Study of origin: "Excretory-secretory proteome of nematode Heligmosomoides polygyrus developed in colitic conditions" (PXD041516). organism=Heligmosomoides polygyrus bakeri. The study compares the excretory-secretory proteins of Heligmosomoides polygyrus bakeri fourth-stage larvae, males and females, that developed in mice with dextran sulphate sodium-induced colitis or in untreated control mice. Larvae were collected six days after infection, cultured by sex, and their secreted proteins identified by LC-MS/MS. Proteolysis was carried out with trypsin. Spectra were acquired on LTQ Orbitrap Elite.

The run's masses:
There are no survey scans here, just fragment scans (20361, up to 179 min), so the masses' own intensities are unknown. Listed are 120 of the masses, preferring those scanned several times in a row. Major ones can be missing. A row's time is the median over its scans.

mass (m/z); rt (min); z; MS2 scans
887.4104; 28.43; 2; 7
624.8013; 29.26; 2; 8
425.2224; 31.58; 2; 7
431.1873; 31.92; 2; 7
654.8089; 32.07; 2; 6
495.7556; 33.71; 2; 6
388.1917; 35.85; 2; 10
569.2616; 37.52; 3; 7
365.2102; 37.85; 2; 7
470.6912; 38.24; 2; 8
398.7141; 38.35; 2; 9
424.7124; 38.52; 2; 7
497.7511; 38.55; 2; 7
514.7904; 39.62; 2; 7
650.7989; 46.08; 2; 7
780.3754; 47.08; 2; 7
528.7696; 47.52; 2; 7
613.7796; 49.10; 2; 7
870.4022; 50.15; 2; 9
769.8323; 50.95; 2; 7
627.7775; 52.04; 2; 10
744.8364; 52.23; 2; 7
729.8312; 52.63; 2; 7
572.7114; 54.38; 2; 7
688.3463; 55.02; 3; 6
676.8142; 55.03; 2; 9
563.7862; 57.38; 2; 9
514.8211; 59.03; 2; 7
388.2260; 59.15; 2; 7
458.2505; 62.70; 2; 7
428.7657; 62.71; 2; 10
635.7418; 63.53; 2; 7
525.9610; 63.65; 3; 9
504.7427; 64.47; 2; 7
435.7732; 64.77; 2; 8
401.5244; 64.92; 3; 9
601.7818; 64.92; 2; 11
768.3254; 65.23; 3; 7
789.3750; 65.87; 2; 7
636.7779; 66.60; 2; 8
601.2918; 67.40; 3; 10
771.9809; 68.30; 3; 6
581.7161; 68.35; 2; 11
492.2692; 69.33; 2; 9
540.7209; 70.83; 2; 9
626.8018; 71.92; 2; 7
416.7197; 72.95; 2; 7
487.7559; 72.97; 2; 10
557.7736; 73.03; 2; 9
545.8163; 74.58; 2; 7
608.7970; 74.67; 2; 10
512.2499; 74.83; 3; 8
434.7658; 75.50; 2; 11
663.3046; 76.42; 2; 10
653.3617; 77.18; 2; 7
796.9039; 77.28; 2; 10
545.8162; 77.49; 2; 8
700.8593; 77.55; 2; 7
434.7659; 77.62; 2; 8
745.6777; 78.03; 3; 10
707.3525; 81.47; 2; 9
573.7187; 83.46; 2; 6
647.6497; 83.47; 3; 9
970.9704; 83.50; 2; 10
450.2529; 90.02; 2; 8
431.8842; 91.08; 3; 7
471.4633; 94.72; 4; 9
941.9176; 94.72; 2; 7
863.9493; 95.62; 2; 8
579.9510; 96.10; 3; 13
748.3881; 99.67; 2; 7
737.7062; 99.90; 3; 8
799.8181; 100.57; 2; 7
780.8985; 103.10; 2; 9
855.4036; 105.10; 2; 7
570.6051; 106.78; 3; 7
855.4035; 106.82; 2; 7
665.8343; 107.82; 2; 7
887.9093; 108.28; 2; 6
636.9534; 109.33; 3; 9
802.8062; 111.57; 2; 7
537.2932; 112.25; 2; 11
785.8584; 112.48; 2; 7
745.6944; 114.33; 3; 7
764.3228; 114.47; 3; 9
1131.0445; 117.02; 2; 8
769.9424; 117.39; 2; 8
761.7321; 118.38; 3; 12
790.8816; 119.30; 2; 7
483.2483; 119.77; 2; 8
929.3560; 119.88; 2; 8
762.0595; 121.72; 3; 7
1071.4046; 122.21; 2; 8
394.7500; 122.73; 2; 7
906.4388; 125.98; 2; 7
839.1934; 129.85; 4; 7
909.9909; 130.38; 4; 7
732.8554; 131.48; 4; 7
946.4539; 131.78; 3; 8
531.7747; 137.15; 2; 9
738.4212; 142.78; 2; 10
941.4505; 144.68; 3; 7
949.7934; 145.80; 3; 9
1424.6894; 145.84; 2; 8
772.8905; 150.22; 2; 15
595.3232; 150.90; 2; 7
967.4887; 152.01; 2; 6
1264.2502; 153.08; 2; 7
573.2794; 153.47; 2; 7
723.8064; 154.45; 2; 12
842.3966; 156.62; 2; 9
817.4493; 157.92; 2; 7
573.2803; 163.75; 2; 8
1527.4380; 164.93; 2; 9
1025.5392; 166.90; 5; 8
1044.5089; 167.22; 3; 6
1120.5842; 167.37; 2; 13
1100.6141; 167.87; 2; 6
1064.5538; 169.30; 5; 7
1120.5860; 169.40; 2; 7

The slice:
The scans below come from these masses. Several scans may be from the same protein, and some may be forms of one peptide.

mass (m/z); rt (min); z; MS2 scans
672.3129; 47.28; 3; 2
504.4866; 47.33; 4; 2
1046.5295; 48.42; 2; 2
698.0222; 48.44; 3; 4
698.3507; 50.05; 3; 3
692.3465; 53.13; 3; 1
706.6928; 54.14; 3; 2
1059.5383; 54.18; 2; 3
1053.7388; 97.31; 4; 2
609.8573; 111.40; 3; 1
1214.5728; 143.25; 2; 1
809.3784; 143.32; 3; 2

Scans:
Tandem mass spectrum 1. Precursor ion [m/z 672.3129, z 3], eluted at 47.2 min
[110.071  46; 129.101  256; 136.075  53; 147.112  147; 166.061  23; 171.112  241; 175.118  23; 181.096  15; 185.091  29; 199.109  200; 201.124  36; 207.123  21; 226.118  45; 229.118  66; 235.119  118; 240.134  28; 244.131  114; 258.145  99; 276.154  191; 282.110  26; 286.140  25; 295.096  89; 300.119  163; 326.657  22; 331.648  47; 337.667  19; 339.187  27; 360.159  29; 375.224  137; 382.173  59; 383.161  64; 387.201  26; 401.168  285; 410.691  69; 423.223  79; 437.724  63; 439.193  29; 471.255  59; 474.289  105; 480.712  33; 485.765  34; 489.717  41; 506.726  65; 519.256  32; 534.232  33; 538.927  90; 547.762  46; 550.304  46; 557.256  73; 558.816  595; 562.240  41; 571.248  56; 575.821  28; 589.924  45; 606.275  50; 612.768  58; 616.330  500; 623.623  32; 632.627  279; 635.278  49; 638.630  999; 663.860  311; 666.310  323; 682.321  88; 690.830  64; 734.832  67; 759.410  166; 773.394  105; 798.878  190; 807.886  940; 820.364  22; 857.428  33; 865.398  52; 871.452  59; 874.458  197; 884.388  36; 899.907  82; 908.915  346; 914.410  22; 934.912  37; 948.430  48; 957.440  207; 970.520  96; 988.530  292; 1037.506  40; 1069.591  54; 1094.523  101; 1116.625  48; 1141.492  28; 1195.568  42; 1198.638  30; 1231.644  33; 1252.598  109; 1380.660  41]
Peak labels: imm(H) at 110.071; y1-H2O at 129.101; imm(Y) at 136.075; y1 at 147.112; a2 at 171.112; b2-H2O at 181.096; internal-PS at 185.091; b2 at 199.109; internal-TV at 201.124; internal-PH-CO at 207.123; internal-PH at 235.119; a3 at 258.145; y2 at 276.154; internal-PSD-H2O at 282.110; b3 at 286.140; internal-PSD at 300.119; y5^2 at 337.667; b7^2 at 382.173; b4-H2O at 383.161; y6^2 at 387.201; b4 at 401.168; y3 at 423.223; y7^2 at 437.724; b10-H2O^2 at 480.712; b10^2 at 489.717; y8^2 at 519.256; internal-PSDPH at 534.232; y9^2 at 547.762; b11-H2O^2 at 562.240; b11^2 at 571.248; y16^3 at 606.275; b12-H2O^2 at 612.768; b6 at 635.278; y17^3 at 638.630; parent-H2O^3 at 666.310; y12-NH3^2 at 682.321; y12^2 at 690.830; y6 at 773.394; y14-H2O^2 at 798.878; y14^2 at 807.886; b8 at 820.364; y15^2 at 865.398; y16-H2O^2 at 899.907; y16^2 at 908.915; b17^2 at 934.912; y17-H2O^2 at 948.430; y17^2 at 957.440; y8 at 1037.506; y9 at 1094.523; b11 at 1141.492; y10 at 1195.568; y11 at 1252.598; y12 at 1380.660
Candidate sequences:
1. TPSDPHQGTGYTVNHFEK (confidence 99%)
Protein: FAD_binding_3 domain-containing protein (HPBE_LOCUS4732, A0A183FED7)

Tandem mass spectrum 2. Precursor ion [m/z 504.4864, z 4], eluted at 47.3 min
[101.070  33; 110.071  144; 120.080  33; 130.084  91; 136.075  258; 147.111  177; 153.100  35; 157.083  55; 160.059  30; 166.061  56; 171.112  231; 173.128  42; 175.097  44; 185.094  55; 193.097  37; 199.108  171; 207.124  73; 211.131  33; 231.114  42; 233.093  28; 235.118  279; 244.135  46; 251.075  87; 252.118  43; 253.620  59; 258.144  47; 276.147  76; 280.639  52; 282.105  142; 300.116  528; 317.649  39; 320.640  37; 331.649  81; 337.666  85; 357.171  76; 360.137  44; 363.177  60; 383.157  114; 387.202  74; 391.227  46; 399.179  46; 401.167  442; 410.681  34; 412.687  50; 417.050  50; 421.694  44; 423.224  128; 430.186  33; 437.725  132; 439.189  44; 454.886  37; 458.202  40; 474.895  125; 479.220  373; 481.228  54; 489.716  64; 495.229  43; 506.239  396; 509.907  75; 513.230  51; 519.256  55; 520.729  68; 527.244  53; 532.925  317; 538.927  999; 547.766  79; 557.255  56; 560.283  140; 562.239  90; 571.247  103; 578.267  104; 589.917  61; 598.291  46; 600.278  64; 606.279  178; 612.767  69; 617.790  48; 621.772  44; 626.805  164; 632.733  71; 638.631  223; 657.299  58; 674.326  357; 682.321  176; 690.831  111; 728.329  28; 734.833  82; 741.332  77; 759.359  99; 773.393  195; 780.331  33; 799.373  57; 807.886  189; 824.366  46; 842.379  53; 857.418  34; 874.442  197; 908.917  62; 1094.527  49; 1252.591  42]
The same neutral mass as scan 1, in a different charge state and at about the same time. The peaks in common include scan 1's y9, y9^2, y11, y12^2, y14^2, y16^2, y16^3 and y17^3.
Peak labels: imm(Q) at 101.070; imm(H) at 110.071; imm(F) at 120.080; y1-NH3 at 130.084; imm(Y) at 136.075; y1 at 147.111; a2 at 171.112; internal-PS at 185.094; b2 at 199.108; internal-PH-CO at 207.124; internal-PH at 235.118; a3 at 258.144; y5^2 at 337.666; internal-PHQ at 363.177; b4-H2O at 383.157; y6^2 at 387.202; internal-NHF at 399.179; b4 at 401.167; b8^2 at 410.681; y3 at 423.224; y7^2 at 437.725; b10^2 at 489.716; y8^2 at 519.256; y14^3 at 538.927; y9^2 at 547.766; y4 at 560.283; b11-H2O^2 at 562.239; b11^2 at 571.247; internal-PHQGTG at 578.267; y10^2 at 598.291; y16^3 at 606.279; b12-H2O^2 at 612.767; y11-H2O^2 at 617.790; b12^2 at 621.772; y11^2 at 626.805; y17^3 at 638.631; y5-NH3 at 657.299; y5 at 674.326; y12-NH3^2 at 682.321; y12^2 at 690.831; b14^2 at 728.329; y13^2 at 759.359; y6 at 773.393; y14-NH3^2 at 799.373; y14^2 at 807.886; y7-NH3 at 857.418; y7 at 874.442; y16^2 at 908.917; y9 at 1094.527; y11 at 1252.591
Candidate sequences:
1. TPSDPHQGTGYTVNHFEK (confidence 99%)
Protein: FAD_binding_3 domain-containing protein (HPBE_LOCUS4732, A0A183FED7)

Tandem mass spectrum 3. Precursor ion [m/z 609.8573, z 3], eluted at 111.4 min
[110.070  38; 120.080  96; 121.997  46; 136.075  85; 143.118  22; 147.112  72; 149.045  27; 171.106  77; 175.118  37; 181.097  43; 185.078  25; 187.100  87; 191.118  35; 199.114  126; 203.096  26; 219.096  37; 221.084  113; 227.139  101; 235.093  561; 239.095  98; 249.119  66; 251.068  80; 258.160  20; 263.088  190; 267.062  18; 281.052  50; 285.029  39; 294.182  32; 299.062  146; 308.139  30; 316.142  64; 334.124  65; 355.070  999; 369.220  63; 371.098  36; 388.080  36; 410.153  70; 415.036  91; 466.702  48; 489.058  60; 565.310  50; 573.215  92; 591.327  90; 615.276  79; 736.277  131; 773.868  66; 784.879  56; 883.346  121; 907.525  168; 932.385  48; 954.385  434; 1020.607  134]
Peak labels: no assignments
Candidate sequences: no confident match

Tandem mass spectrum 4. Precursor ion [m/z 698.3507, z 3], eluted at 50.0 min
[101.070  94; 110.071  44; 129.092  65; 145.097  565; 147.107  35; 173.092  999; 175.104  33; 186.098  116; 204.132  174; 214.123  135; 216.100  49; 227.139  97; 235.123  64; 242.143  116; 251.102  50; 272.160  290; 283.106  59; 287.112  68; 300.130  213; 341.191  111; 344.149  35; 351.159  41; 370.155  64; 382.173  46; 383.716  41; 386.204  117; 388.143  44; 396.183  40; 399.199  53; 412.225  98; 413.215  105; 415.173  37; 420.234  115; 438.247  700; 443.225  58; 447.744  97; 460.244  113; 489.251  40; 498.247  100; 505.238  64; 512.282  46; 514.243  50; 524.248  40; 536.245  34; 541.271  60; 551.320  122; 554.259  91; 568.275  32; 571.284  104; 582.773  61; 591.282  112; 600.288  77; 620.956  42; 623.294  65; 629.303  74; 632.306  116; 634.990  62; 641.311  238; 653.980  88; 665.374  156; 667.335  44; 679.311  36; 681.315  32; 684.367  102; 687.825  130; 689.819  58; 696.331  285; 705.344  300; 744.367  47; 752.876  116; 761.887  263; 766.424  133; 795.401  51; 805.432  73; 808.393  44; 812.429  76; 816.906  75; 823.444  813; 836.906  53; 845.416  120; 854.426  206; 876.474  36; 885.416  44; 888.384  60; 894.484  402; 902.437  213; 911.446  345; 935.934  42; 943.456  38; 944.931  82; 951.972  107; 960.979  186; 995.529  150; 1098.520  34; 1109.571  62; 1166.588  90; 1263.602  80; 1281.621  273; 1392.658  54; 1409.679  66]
Peak labels: imm(Q) at 101.070; imm(H) at 110.071; a2 at 145.097; b2 at 173.092; y2 at 204.132; internal-NT at 216.100; b3 at 272.160; internal-NGQ at 300.130; y3 at 341.191; y7^2 at 383.716; b4 at 386.204; internal-VNGQ at 399.199; y8^2 at 412.225; internal-NGQL at 413.215; y4-H2O at 420.234; y4 at 438.247; b5 at 443.225; y9^2 at 447.744; b6-NH3 at 554.259; b6 at 571.284; y13-H2O^2 at 632.306; y13^2 at 641.311; y6 at 665.374; b7 at 684.367; y14-H2O^2 at 696.331; y14^2 at 705.344; y15-H2O^2 at 752.876; y15^2 at 761.887; y7 at 766.424; b8-NH3 at 795.401; y8-H2O at 805.432; b8 at 812.429; y16-H2O^2 at 816.906; y8 at 823.444; y17-H2O^2 at 845.416; y17^2 at 854.426; y9-H2O at 876.474; y9 at 894.484; y18-H2O^2 at 902.437; y18^2 at 911.446; y19-H2O^2 at 951.972; y19^2 at 960.979; y10 at 995.529; b11 at 1098.520; y11 at 1109.571; y12 at 1166.588; y13-H2O at 1263.602; y13 at 1281.621; y14-NH3 at 1392.658; y14 at 1409.679
Candidate sequences:
1. TAVNGQLQN(+0.98)GNTAGTNLPHGK (confidence 99%)
Protein: SCP domain-containing protein (A0A8L8JQ17)

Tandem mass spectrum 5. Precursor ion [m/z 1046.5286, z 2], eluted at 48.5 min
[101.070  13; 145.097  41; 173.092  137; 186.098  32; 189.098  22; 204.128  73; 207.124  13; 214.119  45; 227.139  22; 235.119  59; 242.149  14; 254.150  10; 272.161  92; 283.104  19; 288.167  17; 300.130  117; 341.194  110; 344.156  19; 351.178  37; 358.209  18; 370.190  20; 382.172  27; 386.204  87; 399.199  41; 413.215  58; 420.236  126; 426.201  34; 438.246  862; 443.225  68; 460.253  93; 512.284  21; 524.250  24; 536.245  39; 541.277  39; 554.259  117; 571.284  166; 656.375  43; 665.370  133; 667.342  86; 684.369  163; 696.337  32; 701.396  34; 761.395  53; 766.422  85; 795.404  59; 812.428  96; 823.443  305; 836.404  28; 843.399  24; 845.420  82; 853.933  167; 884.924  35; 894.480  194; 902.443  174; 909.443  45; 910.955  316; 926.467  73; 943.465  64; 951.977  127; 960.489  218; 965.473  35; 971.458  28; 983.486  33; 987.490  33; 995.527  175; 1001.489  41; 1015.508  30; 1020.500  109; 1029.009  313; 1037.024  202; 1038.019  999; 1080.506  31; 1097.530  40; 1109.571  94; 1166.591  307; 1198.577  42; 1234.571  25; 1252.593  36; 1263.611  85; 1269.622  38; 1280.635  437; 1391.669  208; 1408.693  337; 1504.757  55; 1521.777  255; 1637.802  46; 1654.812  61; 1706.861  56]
Against scan 4, the neutral mass is about 0.99 Da lighter. Recurring here: that scan's y4, y6, y7, y8, y9, y10, y11 and y12. Moved by the same mass, divided by the ion's charge: that scan's b11 to 1097.530, y13 to 1280.635, y14 to 1408.693, y15^2 to 761.395, y17^2 to 853.933.
Peak labels: imm(Q) at 101.070; a2 at 145.097; b2 at 173.092; internal-PH-CO at 207.124; internal-VN at 214.119; internal-PH at 235.119; internal-QL at 242.149; b3-H2O at 254.150; b3 at 272.161; internal-NGQ at 300.130; y3 at 341.194; internal-GNTA at 344.156; a4 at 358.209; b4 at 386.204; internal-VNGQ at 399.199; internal-NGQL at 413.215; y4-H2O at 420.236; b5-NH3 at 426.201; y4 at 438.246; b5 at 443.225; b6-NH3 at 554.259; b6 at 571.284; a7 at 656.375; y6 at 665.370; b7-NH3 at 667.342; b7 at 684.369; y14-NH3^2 at 696.337; y15^2 at 761.395; y7 at 766.422; b8-NH3 at 795.404; b8 at 812.428; y8 at 823.443; y17-NH3^2 at 845.420; y17^2 at 853.933; y9 at 894.480; y18-NH3^2 at 902.443; b9-NH3 at 909.443; y18^2 at 910.955; b9 at 926.467; y19-NH3^2 at 951.977; y19^2 at 960.489; b10-H2O at 965.473; b10 at 983.486; y20-NH3^2 at 987.490; y10 at 995.527; parent-NH3^2 at 1038.019; b11-NH3 at 1080.506; b11 at 1097.530; y11 at 1109.571; y12 at 1166.591; b12 at 1198.577; b13-NH3 at 1252.593; y13-NH3 at 1263.611; b13 at 1269.622; y13 at 1280.635; y14-NH3 at 1391.669; y14 at 1408.693; y15-NH3 at 1504.757; y15 at 1521.777; b17-NH3 at 1637.802; b17 at 1654.812; y17 at 1706.861
Candidate sequences:
1. TAVNGQLQNGNTAGTNLPHGK (confidence 99%)
Protein: SCP domain-containing protein (A0A8L8JQ17)

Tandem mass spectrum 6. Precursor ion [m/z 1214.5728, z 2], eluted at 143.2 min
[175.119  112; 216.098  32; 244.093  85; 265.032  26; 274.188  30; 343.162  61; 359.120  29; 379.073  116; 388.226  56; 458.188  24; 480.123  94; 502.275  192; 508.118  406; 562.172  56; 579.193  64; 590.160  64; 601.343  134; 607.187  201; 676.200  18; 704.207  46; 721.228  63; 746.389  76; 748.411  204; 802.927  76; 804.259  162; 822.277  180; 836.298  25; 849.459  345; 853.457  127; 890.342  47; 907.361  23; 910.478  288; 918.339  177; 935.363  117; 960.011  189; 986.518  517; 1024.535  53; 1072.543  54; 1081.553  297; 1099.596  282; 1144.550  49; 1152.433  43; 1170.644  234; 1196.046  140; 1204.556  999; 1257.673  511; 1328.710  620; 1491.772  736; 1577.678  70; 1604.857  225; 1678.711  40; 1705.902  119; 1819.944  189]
Peak labels: y1 at 175.119; internal-NT at 216.098; internal-NE at 244.093; b2 at 265.032; y2 at 274.188; internal-NEV at 343.162; internal-DNE at 359.120; b3 at 379.073; internal-DNEV at 458.188; a4 at 480.123; y4 at 502.275; b4 at 508.118; a5 at 579.193; b5-NH3 at 590.160; y5 at 601.343; b5 at 607.187; b6-NH3 at 704.207; b6 at 721.228; y13^2 at 746.389; y6 at 748.411; y14^2 at 802.927; b7-H2O at 804.259; b7 at 822.277; y7 at 849.459; y15^2 at 853.457; a8 at 907.361; y16^2 at 910.478; b8-NH3 at 918.339; b8 at 935.363; y17^2 at 960.011; y8 at 986.518; y18^2 at 1024.535; y19-H2O^2 at 1072.543; y19^2 at 1081.553; y9 at 1099.596; b10-NH3 at 1152.433; y10 at 1170.644; parent-H2O^2 at 1204.556; y11 at 1257.673; y12 at 1328.710; y13 at 1491.772; b14 at 1577.678; y14 at 1604.857; b15 at 1678.711; y15 at 1705.902; y16 at 1819.944
Candidate sequences:
1. C(+45.99)DNEVNTLYASALHTFVNNVR isolated at M+2 (confidence 99%)
Protein: FAD_binding_3 domain-containing protein (HPBE_LOCUS4732, A0A183FED7)

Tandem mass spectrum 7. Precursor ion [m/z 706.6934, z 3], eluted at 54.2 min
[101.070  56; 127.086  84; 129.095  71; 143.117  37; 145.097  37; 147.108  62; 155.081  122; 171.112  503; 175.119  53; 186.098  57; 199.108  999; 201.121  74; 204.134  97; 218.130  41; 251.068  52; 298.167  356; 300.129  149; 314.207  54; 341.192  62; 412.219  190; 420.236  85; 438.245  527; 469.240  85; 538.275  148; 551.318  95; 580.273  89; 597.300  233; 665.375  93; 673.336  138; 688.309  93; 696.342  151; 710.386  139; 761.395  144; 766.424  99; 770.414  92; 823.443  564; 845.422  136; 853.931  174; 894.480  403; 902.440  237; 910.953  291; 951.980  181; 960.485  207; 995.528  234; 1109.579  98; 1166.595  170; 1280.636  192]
Against scan 5, the neutral mass is about 26.02 Da heavier. Shared peaks include that scan's y10, y11, y12, y13, y15^2, y17^2, y18^2 and y19^2. Moved by the same mass: that scan's b2 to 199.108, b4 to 412.219, b5 to 469.240, b6 to 597.300, b7 to 710.386.
Peak labels: imm(Q) at 101.070; a2 at 171.112; b2 at 199.108; y2 at 204.134; internal-NGQ at 300.129; y3 at 341.192; b4 at 412.219; y4-H2O at 420.236; y4 at 438.245; b5 at 469.240; b6-NH3 at 580.273; b6 at 597.300; y6 at 665.375; y14-NH3^2 at 696.342; b7 at 710.386; y15^2 at 761.395; y7 at 766.424; y8 at 823.443; y17-NH3^2 at 845.422; y17^2 at 853.931; y9 at 894.480; y18-NH3^2 at 902.440; y18^2 at 910.953; y19-NH3^2 at 951.980; y19^2 at 960.485; y10 at 995.528; y11 at 1109.579; y12 at 1166.595; y13 at 1280.636
Candidate sequences:
1. (+26.02)-TAVNGQLQNGNTAGTNLPHGK (confidence 85%)
Protein: SCP domain-containing protein (A0A8L8JQ17)

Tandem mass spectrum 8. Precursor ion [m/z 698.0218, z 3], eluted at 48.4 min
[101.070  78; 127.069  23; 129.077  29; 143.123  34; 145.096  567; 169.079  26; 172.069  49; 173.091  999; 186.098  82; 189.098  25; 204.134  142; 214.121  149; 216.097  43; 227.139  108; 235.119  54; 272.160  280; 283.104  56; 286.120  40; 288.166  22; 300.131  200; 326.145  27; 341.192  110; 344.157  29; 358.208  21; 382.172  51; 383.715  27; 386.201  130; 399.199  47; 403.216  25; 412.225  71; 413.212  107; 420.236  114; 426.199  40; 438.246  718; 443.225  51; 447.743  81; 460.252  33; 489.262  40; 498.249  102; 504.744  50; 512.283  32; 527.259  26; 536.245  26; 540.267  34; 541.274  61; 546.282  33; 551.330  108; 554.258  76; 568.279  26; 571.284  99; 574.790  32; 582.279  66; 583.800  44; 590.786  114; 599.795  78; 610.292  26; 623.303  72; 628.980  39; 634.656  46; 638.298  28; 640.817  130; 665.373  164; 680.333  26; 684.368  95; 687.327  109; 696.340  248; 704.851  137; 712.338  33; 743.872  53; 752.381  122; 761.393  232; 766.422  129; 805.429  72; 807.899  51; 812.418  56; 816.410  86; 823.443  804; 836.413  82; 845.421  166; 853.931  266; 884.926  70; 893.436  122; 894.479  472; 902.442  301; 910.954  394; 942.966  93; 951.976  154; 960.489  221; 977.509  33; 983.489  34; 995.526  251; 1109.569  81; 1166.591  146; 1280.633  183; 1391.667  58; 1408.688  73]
Same neutral mass as scan 5, at another charge and at about the same time. Shared peaks include scan 5's y11, y12, y13, y14, y15^2, y17^2, y18^2 and y19^2.
Peak labels: imm(Q) at 101.070; a2 at 145.096; b2 at 173.091; y2 at 204.134; internal-VN at 214.121; internal-NT at 216.097; internal-PH at 235.119; b3 at 272.160; internal-NGQ at 300.131; y3 at 341.192; internal-GNTA at 344.157; a4 at 358.208; y7^2 at 383.715; b4 at 386.201; internal-VNGQ at 399.199; y8-H2O^2 at 403.216; y8^2 at 412.225; internal-NGQL at 413.212; y4-H2O at 420.236; b5-NH3 at 426.199; y4 at 438.246; b5 at 443.225; y9^2 at 447.743; y10-H2O^2 at 489.262; y11-H2O^2 at 546.282; y5 at 551.330; b6-NH3 at 554.258; b6 at 571.284; y12-H2O^2 at 574.790; y12^2 at 583.800; y13^2 at 640.817; y6 at 665.373; b7 at 684.368; y14-NH3^2 at 696.340; y14^2 at 704.851; y15-H2O^2 at 752.381; y15^2 at 761.393; y7 at 766.422; y8-H2O at 805.429; b8 at 812.418; y16-H2O^2 at 816.410; y8 at 823.443; y17-NH3^2 at 845.421; y17^2 at 853.931; y9 at 894.479; y18-NH3^2 at 902.442; y18^2 at 910.954; y19-NH3^2 at 951.976; y19^2 at 960.489; y10-H2O at 977.509; b10 at 983.489; y10 at 995.526; y11 at 1109.569; y12 at 1166.591; y13 at 1280.633; y14-NH3 at 1391.667; y14 at 1408.688
Candidate sequences:
1. TAVNGQLQNGNTAGTNLPHGK (confidence 99%)
Protein: SCP domain-containing protein (A0A8L8JQ17)

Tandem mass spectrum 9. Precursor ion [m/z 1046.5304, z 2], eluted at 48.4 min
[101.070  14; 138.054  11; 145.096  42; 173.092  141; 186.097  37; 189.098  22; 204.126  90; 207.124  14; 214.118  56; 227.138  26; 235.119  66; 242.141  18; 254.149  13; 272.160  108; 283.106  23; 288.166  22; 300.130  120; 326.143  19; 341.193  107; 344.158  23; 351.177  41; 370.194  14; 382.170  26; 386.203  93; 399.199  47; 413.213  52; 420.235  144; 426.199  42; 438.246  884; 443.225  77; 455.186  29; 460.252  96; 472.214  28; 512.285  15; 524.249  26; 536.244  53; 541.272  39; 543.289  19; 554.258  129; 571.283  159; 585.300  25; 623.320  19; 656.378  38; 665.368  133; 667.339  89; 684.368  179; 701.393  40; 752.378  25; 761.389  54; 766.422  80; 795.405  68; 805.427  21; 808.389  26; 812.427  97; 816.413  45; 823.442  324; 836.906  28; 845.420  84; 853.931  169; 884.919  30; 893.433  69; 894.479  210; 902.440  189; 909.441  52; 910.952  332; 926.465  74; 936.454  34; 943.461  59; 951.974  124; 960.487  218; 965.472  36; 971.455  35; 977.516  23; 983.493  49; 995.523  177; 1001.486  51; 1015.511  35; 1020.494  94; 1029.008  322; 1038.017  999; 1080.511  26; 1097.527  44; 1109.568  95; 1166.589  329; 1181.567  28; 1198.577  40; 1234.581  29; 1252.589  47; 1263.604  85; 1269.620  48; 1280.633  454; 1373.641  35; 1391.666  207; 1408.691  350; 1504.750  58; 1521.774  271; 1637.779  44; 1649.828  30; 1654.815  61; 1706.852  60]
The same neutral mass as scan 8, at another charge and at about the same time. Recurring here: scan 8's y11, y12, y13, y14, y15^2, y17^2, y18^2 and y19^2.
Peak labels: imm(Q) at 101.070; a2 at 145.096; b2 at 173.092; internal-PH-CO at 207.124; internal-VN at 214.118; internal-PH at 235.119; b3-H2O at 254.149; b3 at 272.160; internal-NGQ at 300.130; y3 at 341.193; internal-GNTA at 344.158; b4 at 386.203; internal-VNGQ at 399.199; internal-NGQL at 413.213; y4-H2O at 420.235; b5-NH3 at 426.199; y4 at 438.246; b5 at 443.225; a6 at 543.289; b6-NH3 at 554.258; b6 at 571.283; y6 at 665.368; b7-NH3 at 667.339; b7 at 684.368; y15-H2O^2 at 752.378; y15^2 at 761.389; y7 at 766.422; b8-NH3 at 795.405; y8-H2O at 805.427; b8 at 812.427; y16-H2O^2 at 816.413; y8 at 823.442; y17-NH3^2 at 845.420; y17^2 at 853.931; y9 at 894.479; y18-NH3^2 at 902.440; b9-NH3 at 909.441; y18^2 at 910.952; b9 at 926.465; b19-NH3^2 at 936.454; y19-NH3^2 at 951.974; y19^2 at 960.487; b10-H2O at 965.472; y10-H2O at 977.516; b10 at 983.493; y10 at 995.523; parent-NH3^2 at 1038.017; b11-NH3 at 1080.511; b11 at 1097.527; y11 at 1109.568; y12 at 1166.589; b12 at 1198.577; b13-NH3 at 1252.589; y13-NH3 at 1263.604; b13 at 1269.620; y13 at 1280.633; y14-NH3 at 1391.666; y14 at 1408.691; y15-NH3 at 1504.750; y15 at 1521.774; b17-NH3 at 1637.779; y16 at 1649.828; b17 at 1654.815; y17 at 1706.852
Candidate sequences:
1. TAVNGQLQNGNTAGTNLPHGK (confidence 99%)
Protein: SCP domain-containing protein (A0A8L8JQ17)

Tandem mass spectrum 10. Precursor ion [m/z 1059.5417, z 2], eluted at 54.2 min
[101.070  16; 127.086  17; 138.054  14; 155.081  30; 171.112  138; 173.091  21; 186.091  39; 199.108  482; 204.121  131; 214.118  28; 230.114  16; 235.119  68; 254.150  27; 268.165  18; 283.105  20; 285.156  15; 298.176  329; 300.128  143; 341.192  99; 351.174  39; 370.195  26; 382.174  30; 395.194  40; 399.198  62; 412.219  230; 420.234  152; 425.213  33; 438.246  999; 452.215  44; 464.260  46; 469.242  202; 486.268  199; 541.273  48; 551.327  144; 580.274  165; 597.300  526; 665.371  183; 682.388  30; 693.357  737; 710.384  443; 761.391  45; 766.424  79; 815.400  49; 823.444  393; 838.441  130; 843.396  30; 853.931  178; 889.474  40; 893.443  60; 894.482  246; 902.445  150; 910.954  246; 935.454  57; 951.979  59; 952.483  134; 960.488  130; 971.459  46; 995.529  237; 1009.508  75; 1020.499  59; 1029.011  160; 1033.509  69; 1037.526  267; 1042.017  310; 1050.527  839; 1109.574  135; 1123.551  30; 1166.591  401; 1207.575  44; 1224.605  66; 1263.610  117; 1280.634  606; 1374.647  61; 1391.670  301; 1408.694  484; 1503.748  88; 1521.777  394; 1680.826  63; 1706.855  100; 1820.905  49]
Peak labels: imm(Q) at 101.070; internal-TA-H2O at 155.081; a2 at 171.112; internal-TA at 173.091; b2 at 199.108; internal-VN at 214.118; internal-TAG at 230.114; internal-PH at 235.119; internal-AVN at 285.156; b3 at 298.176; internal-NGQ at 300.128; y3 at 341.192; b4-NH3 at 395.194; internal-VNGQ at 399.198; b4 at 412.219; y4-H2O at 420.234; y4 at 438.246; b5-NH3 at 452.215; b5 at 469.242; y5 at 551.327; b6-NH3 at 580.274; b6 at 597.300; y6 at 665.371; a7 at 682.388; b7-NH3 at 693.357; b7 at 710.384; y15^2 at 761.391; y7 at 766.424; y8 at 823.444; b8 at 838.441; y17^2 at 853.931; y9 at 894.482; y18-NH3^2 at 902.445; y18^2 at 910.954; b9-NH3 at 935.454; y19-NH3^2 at 951.979; b9 at 952.483; y19^2 at 960.488; y10 at 995.529; b10 at 1009.508; parent-H2O^2 at 1050.527; y11 at 1109.574; b11 at 1123.551; y12 at 1166.591; b12-NH3 at 1207.575; b12 at 1224.605; y13-NH3 at 1263.610; y13 at 1280.634; y14-NH3 at 1391.670; y14 at 1408.694; y15 at 1521.777; b17 at 1680.826; y17 at 1706.855; y18 at 1820.905
Candidate sequences:
1. (+26.02)-TAVNGQLQNGNTAGTNLPHGK (confidence 25%)
Protein: SCP domain-containing protein (A0A8L8JQ17), if the peptide is right

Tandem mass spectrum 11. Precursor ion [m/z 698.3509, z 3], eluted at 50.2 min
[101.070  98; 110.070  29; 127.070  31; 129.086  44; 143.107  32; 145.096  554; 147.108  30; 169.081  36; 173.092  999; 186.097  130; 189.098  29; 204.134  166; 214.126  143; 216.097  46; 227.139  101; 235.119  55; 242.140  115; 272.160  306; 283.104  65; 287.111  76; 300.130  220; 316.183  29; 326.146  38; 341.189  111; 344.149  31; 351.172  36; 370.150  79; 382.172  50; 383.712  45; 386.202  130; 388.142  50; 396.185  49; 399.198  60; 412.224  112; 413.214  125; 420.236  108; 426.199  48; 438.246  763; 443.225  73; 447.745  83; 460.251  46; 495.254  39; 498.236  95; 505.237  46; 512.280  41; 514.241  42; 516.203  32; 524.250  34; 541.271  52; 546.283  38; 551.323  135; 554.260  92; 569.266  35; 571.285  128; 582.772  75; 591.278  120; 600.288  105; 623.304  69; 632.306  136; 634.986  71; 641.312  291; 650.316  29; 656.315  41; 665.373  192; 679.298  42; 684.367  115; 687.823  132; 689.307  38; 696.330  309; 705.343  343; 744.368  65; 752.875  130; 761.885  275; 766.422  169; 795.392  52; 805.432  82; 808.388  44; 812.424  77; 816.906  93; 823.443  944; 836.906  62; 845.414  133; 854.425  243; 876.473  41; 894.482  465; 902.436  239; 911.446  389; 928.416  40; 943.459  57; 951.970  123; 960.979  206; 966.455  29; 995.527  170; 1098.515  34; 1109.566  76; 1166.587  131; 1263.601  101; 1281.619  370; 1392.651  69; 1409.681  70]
Same precursor as scan 4 and at about the same time. Shared peaks include scan 4's y13, y13^2, y14, y14^2, y15^2, y17^2, y18^2 and y19^2.
Peak labels: imm(Q) at 101.070; imm(H) at 110.070; a2 at 145.096; b2 at 173.092; y2 at 204.134; internal-NT at 216.097; internal-PH at 235.119; b3 at 272.160; internal-NGQ at 300.130; y3 at 341.189; y7^2 at 383.712; b4 at 386.202; internal-VNGQ at 399.198; y8^2 at 412.224; internal-NGQL at 413.214; y4-H2O at 420.236; b5-NH3 at 426.199; y4 at 438.246; b5 at 443.225; y9^2 at 447.745; y11-H2O^2 at 546.283; b6-NH3 at 554.260; b6 at 571.285; y13-H2O^2 at 632.306; y13^2 at 641.312; y6 at 665.373; b7 at 684.367; y14-H2O^2 at 696.330; y14^2 at 705.343; y15-H2O^2 at 752.875; y15^2 at 761.885; y7 at 766.422; b8-NH3 at 795.392; y8-H2O at 805.432; b8 at 812.424; y16-H2O^2 at 816.906; y8 at 823.443; y17-H2O^2 at 845.414; y17^2 at 854.425; y9-H2O at 876.473; y9 at 894.482; y18-H2O^2 at 902.436; y18^2 at 911.446; y19-H2O^2 at 951.970; y19^2 at 960.979; b10-H2O at 966.455; y10 at 995.527; b11 at 1098.515; y11 at 1109.566; y12 at 1166.587; y13-H2O at 1263.601; y13 at 1281.619; y14-NH3 at 1392.651; y14 at 1409.681
Candidate sequences:
1. TAVNGQLQN(+0.98)GNTAGTNLPHGK (confidence 99%)
Protein: SCP domain-containing protein (A0A8L8JQ17)

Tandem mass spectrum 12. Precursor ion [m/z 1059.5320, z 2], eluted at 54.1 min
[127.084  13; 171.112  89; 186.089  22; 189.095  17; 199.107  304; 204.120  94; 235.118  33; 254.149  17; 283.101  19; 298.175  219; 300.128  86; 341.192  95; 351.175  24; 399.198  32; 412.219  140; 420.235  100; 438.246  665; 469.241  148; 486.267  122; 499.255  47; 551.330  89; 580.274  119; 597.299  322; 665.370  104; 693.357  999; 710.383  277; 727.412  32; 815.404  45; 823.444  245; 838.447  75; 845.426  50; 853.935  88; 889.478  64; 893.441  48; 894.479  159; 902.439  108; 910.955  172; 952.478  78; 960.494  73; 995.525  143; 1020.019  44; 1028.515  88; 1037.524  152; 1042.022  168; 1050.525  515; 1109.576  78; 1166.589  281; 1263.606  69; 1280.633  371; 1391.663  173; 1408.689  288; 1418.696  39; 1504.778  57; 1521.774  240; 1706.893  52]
The same neutral mass as scan 7, at another charge and at about the same time. The peaks in common include that scan's y9, y10, y11, y12, y13, y17^2, y18^2 and y19^2.
Peak labels: a2 at 171.112; internal-GQ at 186.089; b2 at 199.107; internal-PH at 235.118; b3 at 298.175; internal-NGQ at 300.128; y3 at 341.192; internal-VNGQ at 399.198; b4 at 412.219; y4-H2O at 420.235; y4 at 438.246; b5 at 469.241; y5 at 551.330; b6-NH3 at 580.274; b6 at 597.299; y6 at 665.370; b7-NH3 at 693.357; b7 at 710.383; y8 at 823.444; b8 at 838.447; y17-NH3^2 at 845.426; y17^2 at 853.935; y9 at 894.479; y18-NH3^2 at 902.439; y18^2 at 910.955; b9 at 952.478; y19^2 at 960.494; y10 at 995.525; parent-H2O^2 at 1050.525; y11 at 1109.576; y12 at 1166.589; y13-NH3 at 1263.606; y13 at 1280.633; y14-NH3 at 1391.663; y14 at 1408.689; y15 at 1521.774
Candidate sequences:
1. (+26.02)-TAVNGQLQNGNTAGTNLPHGK (confidence 85%)
Protein: SCP domain-containing protein (A0A8L8JQ17)

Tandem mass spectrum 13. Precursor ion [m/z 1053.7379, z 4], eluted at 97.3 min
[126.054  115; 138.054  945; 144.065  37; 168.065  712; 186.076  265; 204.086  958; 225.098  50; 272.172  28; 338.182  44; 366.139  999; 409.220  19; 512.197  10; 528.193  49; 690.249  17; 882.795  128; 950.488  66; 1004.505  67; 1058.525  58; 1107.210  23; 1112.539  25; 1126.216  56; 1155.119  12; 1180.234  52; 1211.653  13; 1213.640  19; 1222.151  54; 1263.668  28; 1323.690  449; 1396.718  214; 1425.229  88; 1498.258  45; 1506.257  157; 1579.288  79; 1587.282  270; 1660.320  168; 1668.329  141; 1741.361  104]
Peak labels: no assignments
Candidate sequences: no confident match

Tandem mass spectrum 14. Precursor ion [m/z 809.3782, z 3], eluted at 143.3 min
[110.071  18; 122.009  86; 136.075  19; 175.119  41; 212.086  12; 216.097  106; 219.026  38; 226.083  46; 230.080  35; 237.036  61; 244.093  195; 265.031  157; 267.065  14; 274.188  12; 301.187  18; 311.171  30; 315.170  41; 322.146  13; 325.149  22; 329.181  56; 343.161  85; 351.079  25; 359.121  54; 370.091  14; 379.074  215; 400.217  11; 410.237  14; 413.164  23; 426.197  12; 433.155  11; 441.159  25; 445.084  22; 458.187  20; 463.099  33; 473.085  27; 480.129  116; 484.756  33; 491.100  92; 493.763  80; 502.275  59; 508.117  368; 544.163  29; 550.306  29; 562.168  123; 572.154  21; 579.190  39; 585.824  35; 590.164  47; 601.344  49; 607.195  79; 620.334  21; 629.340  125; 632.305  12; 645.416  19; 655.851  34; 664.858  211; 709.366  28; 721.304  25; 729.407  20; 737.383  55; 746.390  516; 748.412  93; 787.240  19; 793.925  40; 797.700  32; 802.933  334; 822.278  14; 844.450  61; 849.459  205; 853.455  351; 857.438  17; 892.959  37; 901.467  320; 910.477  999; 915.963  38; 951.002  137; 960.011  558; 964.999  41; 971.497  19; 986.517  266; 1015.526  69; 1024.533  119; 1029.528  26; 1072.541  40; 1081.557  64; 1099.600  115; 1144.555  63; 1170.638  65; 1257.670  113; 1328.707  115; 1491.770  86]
Peak labels: imm(H) at 110.071; a1 at 122.009; imm(Y) at 136.075; y1 at 175.119; internal-NT at 216.097; internal-NE-H2O at 226.083; internal-DN at 230.080; a2 at 237.036; internal-NE at 244.093; b2 at 265.031; y2 at 274.188; internal-NTL-H2O at 311.171; internal-NEV-H2O at 325.149; internal-NTL at 329.181; internal-NEV at 343.161; a3 at 351.079; internal-DNE at 359.121; b3 at 379.074; internal-DNEV at 458.187; y8-H2O^2 at 484.756; y8^2 at 493.763; y4 at 502.275; b4 at 508.117; y9^2 at 550.306; y10^2 at 585.824; b5-NH3 at 590.164; y5 at 601.344; y11-H2O^2 at 620.334; y11^2 at 629.340; y12-H2O^2 at 655.851; y12^2 at 664.858; y13-H2O^2 at 737.383; y13^2 at 746.390; y6 at 748.412; y14-H2O^2 at 793.925; y14^2 at 802.933; b7 at 822.278; y15-H2O^2 at 844.450; y7 at 849.459; y15^2 at 853.455; y16-H2O^2 at 901.467; y16^2 at 910.477; y17-H2O^2 at 951.002; y17^2 at 960.011; y8 at 986.517; y18-H2O^2 at 1015.526; y18^2 at 1024.533; y19-H2O^2 at 1072.541; y19^2 at 1081.557; y9 at 1099.600; y10 at 1170.638; y11 at 1257.670; y12 at 1328.707; y13 at 1491.770
Candidate sequences:
1. C(+45.99)DNEVNTLYASALHTFVNNVR (confidence 99%)
Protein: FAD_binding_3 domain-containing protein (HPBE_LOCUS4732, A0A183FED7)

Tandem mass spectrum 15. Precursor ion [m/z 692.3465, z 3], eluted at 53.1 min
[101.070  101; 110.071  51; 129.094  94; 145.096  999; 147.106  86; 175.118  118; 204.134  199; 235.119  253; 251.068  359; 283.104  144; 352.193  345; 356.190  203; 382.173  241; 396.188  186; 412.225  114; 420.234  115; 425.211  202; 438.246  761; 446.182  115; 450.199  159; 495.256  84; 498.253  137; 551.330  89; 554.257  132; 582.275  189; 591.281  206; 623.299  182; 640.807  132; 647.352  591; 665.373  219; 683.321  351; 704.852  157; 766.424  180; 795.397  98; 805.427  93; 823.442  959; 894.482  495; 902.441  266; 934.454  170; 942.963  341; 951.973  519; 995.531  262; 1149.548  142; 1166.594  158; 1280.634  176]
Peak labels: imm(Q) at 101.070; imm(H) at 110.071; a2 at 145.096; y2 at 204.134; internal-PH at 235.119; internal-N(-17.03)GQ at 283.104; internal-LQN at 356.190; internal-VN(-17.03)GQ at 382.173; internal-N(-17.03)GQL at 396.188; y8^2 at 412.225; y4-H2O at 420.234; y4 at 438.246; y5 at 551.330; b6 at 554.257; y6 at 665.373; y14^2 at 704.852; y7 at 766.424; b8 at 795.397; y8-H2O at 805.427; y8 at 823.442; y9 at 894.482; y18^2 at 902.441; y19-H2O^2 at 942.963; y19^2 at 951.973; y10 at 995.531; y12 at 1166.594; y13 at 1280.634
Candidate sequences:
1. TAVN(-17.03)GQLQNGNTAGTNLPHGK (confidence 45%)
2. TAVNGQ(-17.03)LQNGNTAGTNLPHGK (confidence 25%)
The doubt is over which residue is modified.
Protein: SCP domain-containing protein (A0A8L8JQ17), if the peptide is right

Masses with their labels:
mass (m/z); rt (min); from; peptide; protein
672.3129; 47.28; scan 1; TPSDPHQGTGYTVNHFEK; FAD_binding_3 domain-containing protein (A0A183FED7)
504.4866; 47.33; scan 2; TPSDPHQGTGYTVNHFEK; FAD_binding_3 domain-containing protein (A0A183FED7)
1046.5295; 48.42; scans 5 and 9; TAVNGQLQNGNTAGTNLPHGK; SCP domain-containing protein (A0A8L8JQ17)
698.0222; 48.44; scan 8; TAVNGQLQNGNTAGTNLPHGK; SCP domain-containing protein (A0A8L8JQ17)
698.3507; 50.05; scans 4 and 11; TAVNGQLQN(+0.98)GNTAGTNLPHGK; SCP domain-containing protein (A0A8L8JQ17)
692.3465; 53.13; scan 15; TAVN(-17.03)GQLQNGNTAGTNLPHGK (only a guess); SCP domain-containing protein (A0A8L8JQ17), if the peptide is right
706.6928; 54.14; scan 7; (+26.02)-TAVNGQLQNGNTAGTNLPHGK; SCP domain-containing protein (A0A8L8JQ17)
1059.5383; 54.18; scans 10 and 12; (+26.02)-TAVNGQLQNGNTAGTNLPHGK; SCP domain-containing protein (A0A8L8JQ17)
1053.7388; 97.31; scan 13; unknown; -
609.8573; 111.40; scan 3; unknown; -
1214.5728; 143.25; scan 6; C(+45.99)DNEVNTLYASALHTFVNNVR isolated at M+2; FAD_binding_3 domain-containing protein (A0A183FED7)
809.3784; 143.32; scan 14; C(+45.99)DNEVNTLYASALHTFVNNVR; FAD_binding_3 domain-containing protein (A0A183FED7)

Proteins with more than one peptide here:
- Scans 1, 2, 6 and 14: 2 peptides of FAD_binding_3 domain-containing protein (HPBE_LOCUS4732, A0A183FED7). These scans cover residues 68-88 and 133-150 of its 183 residues.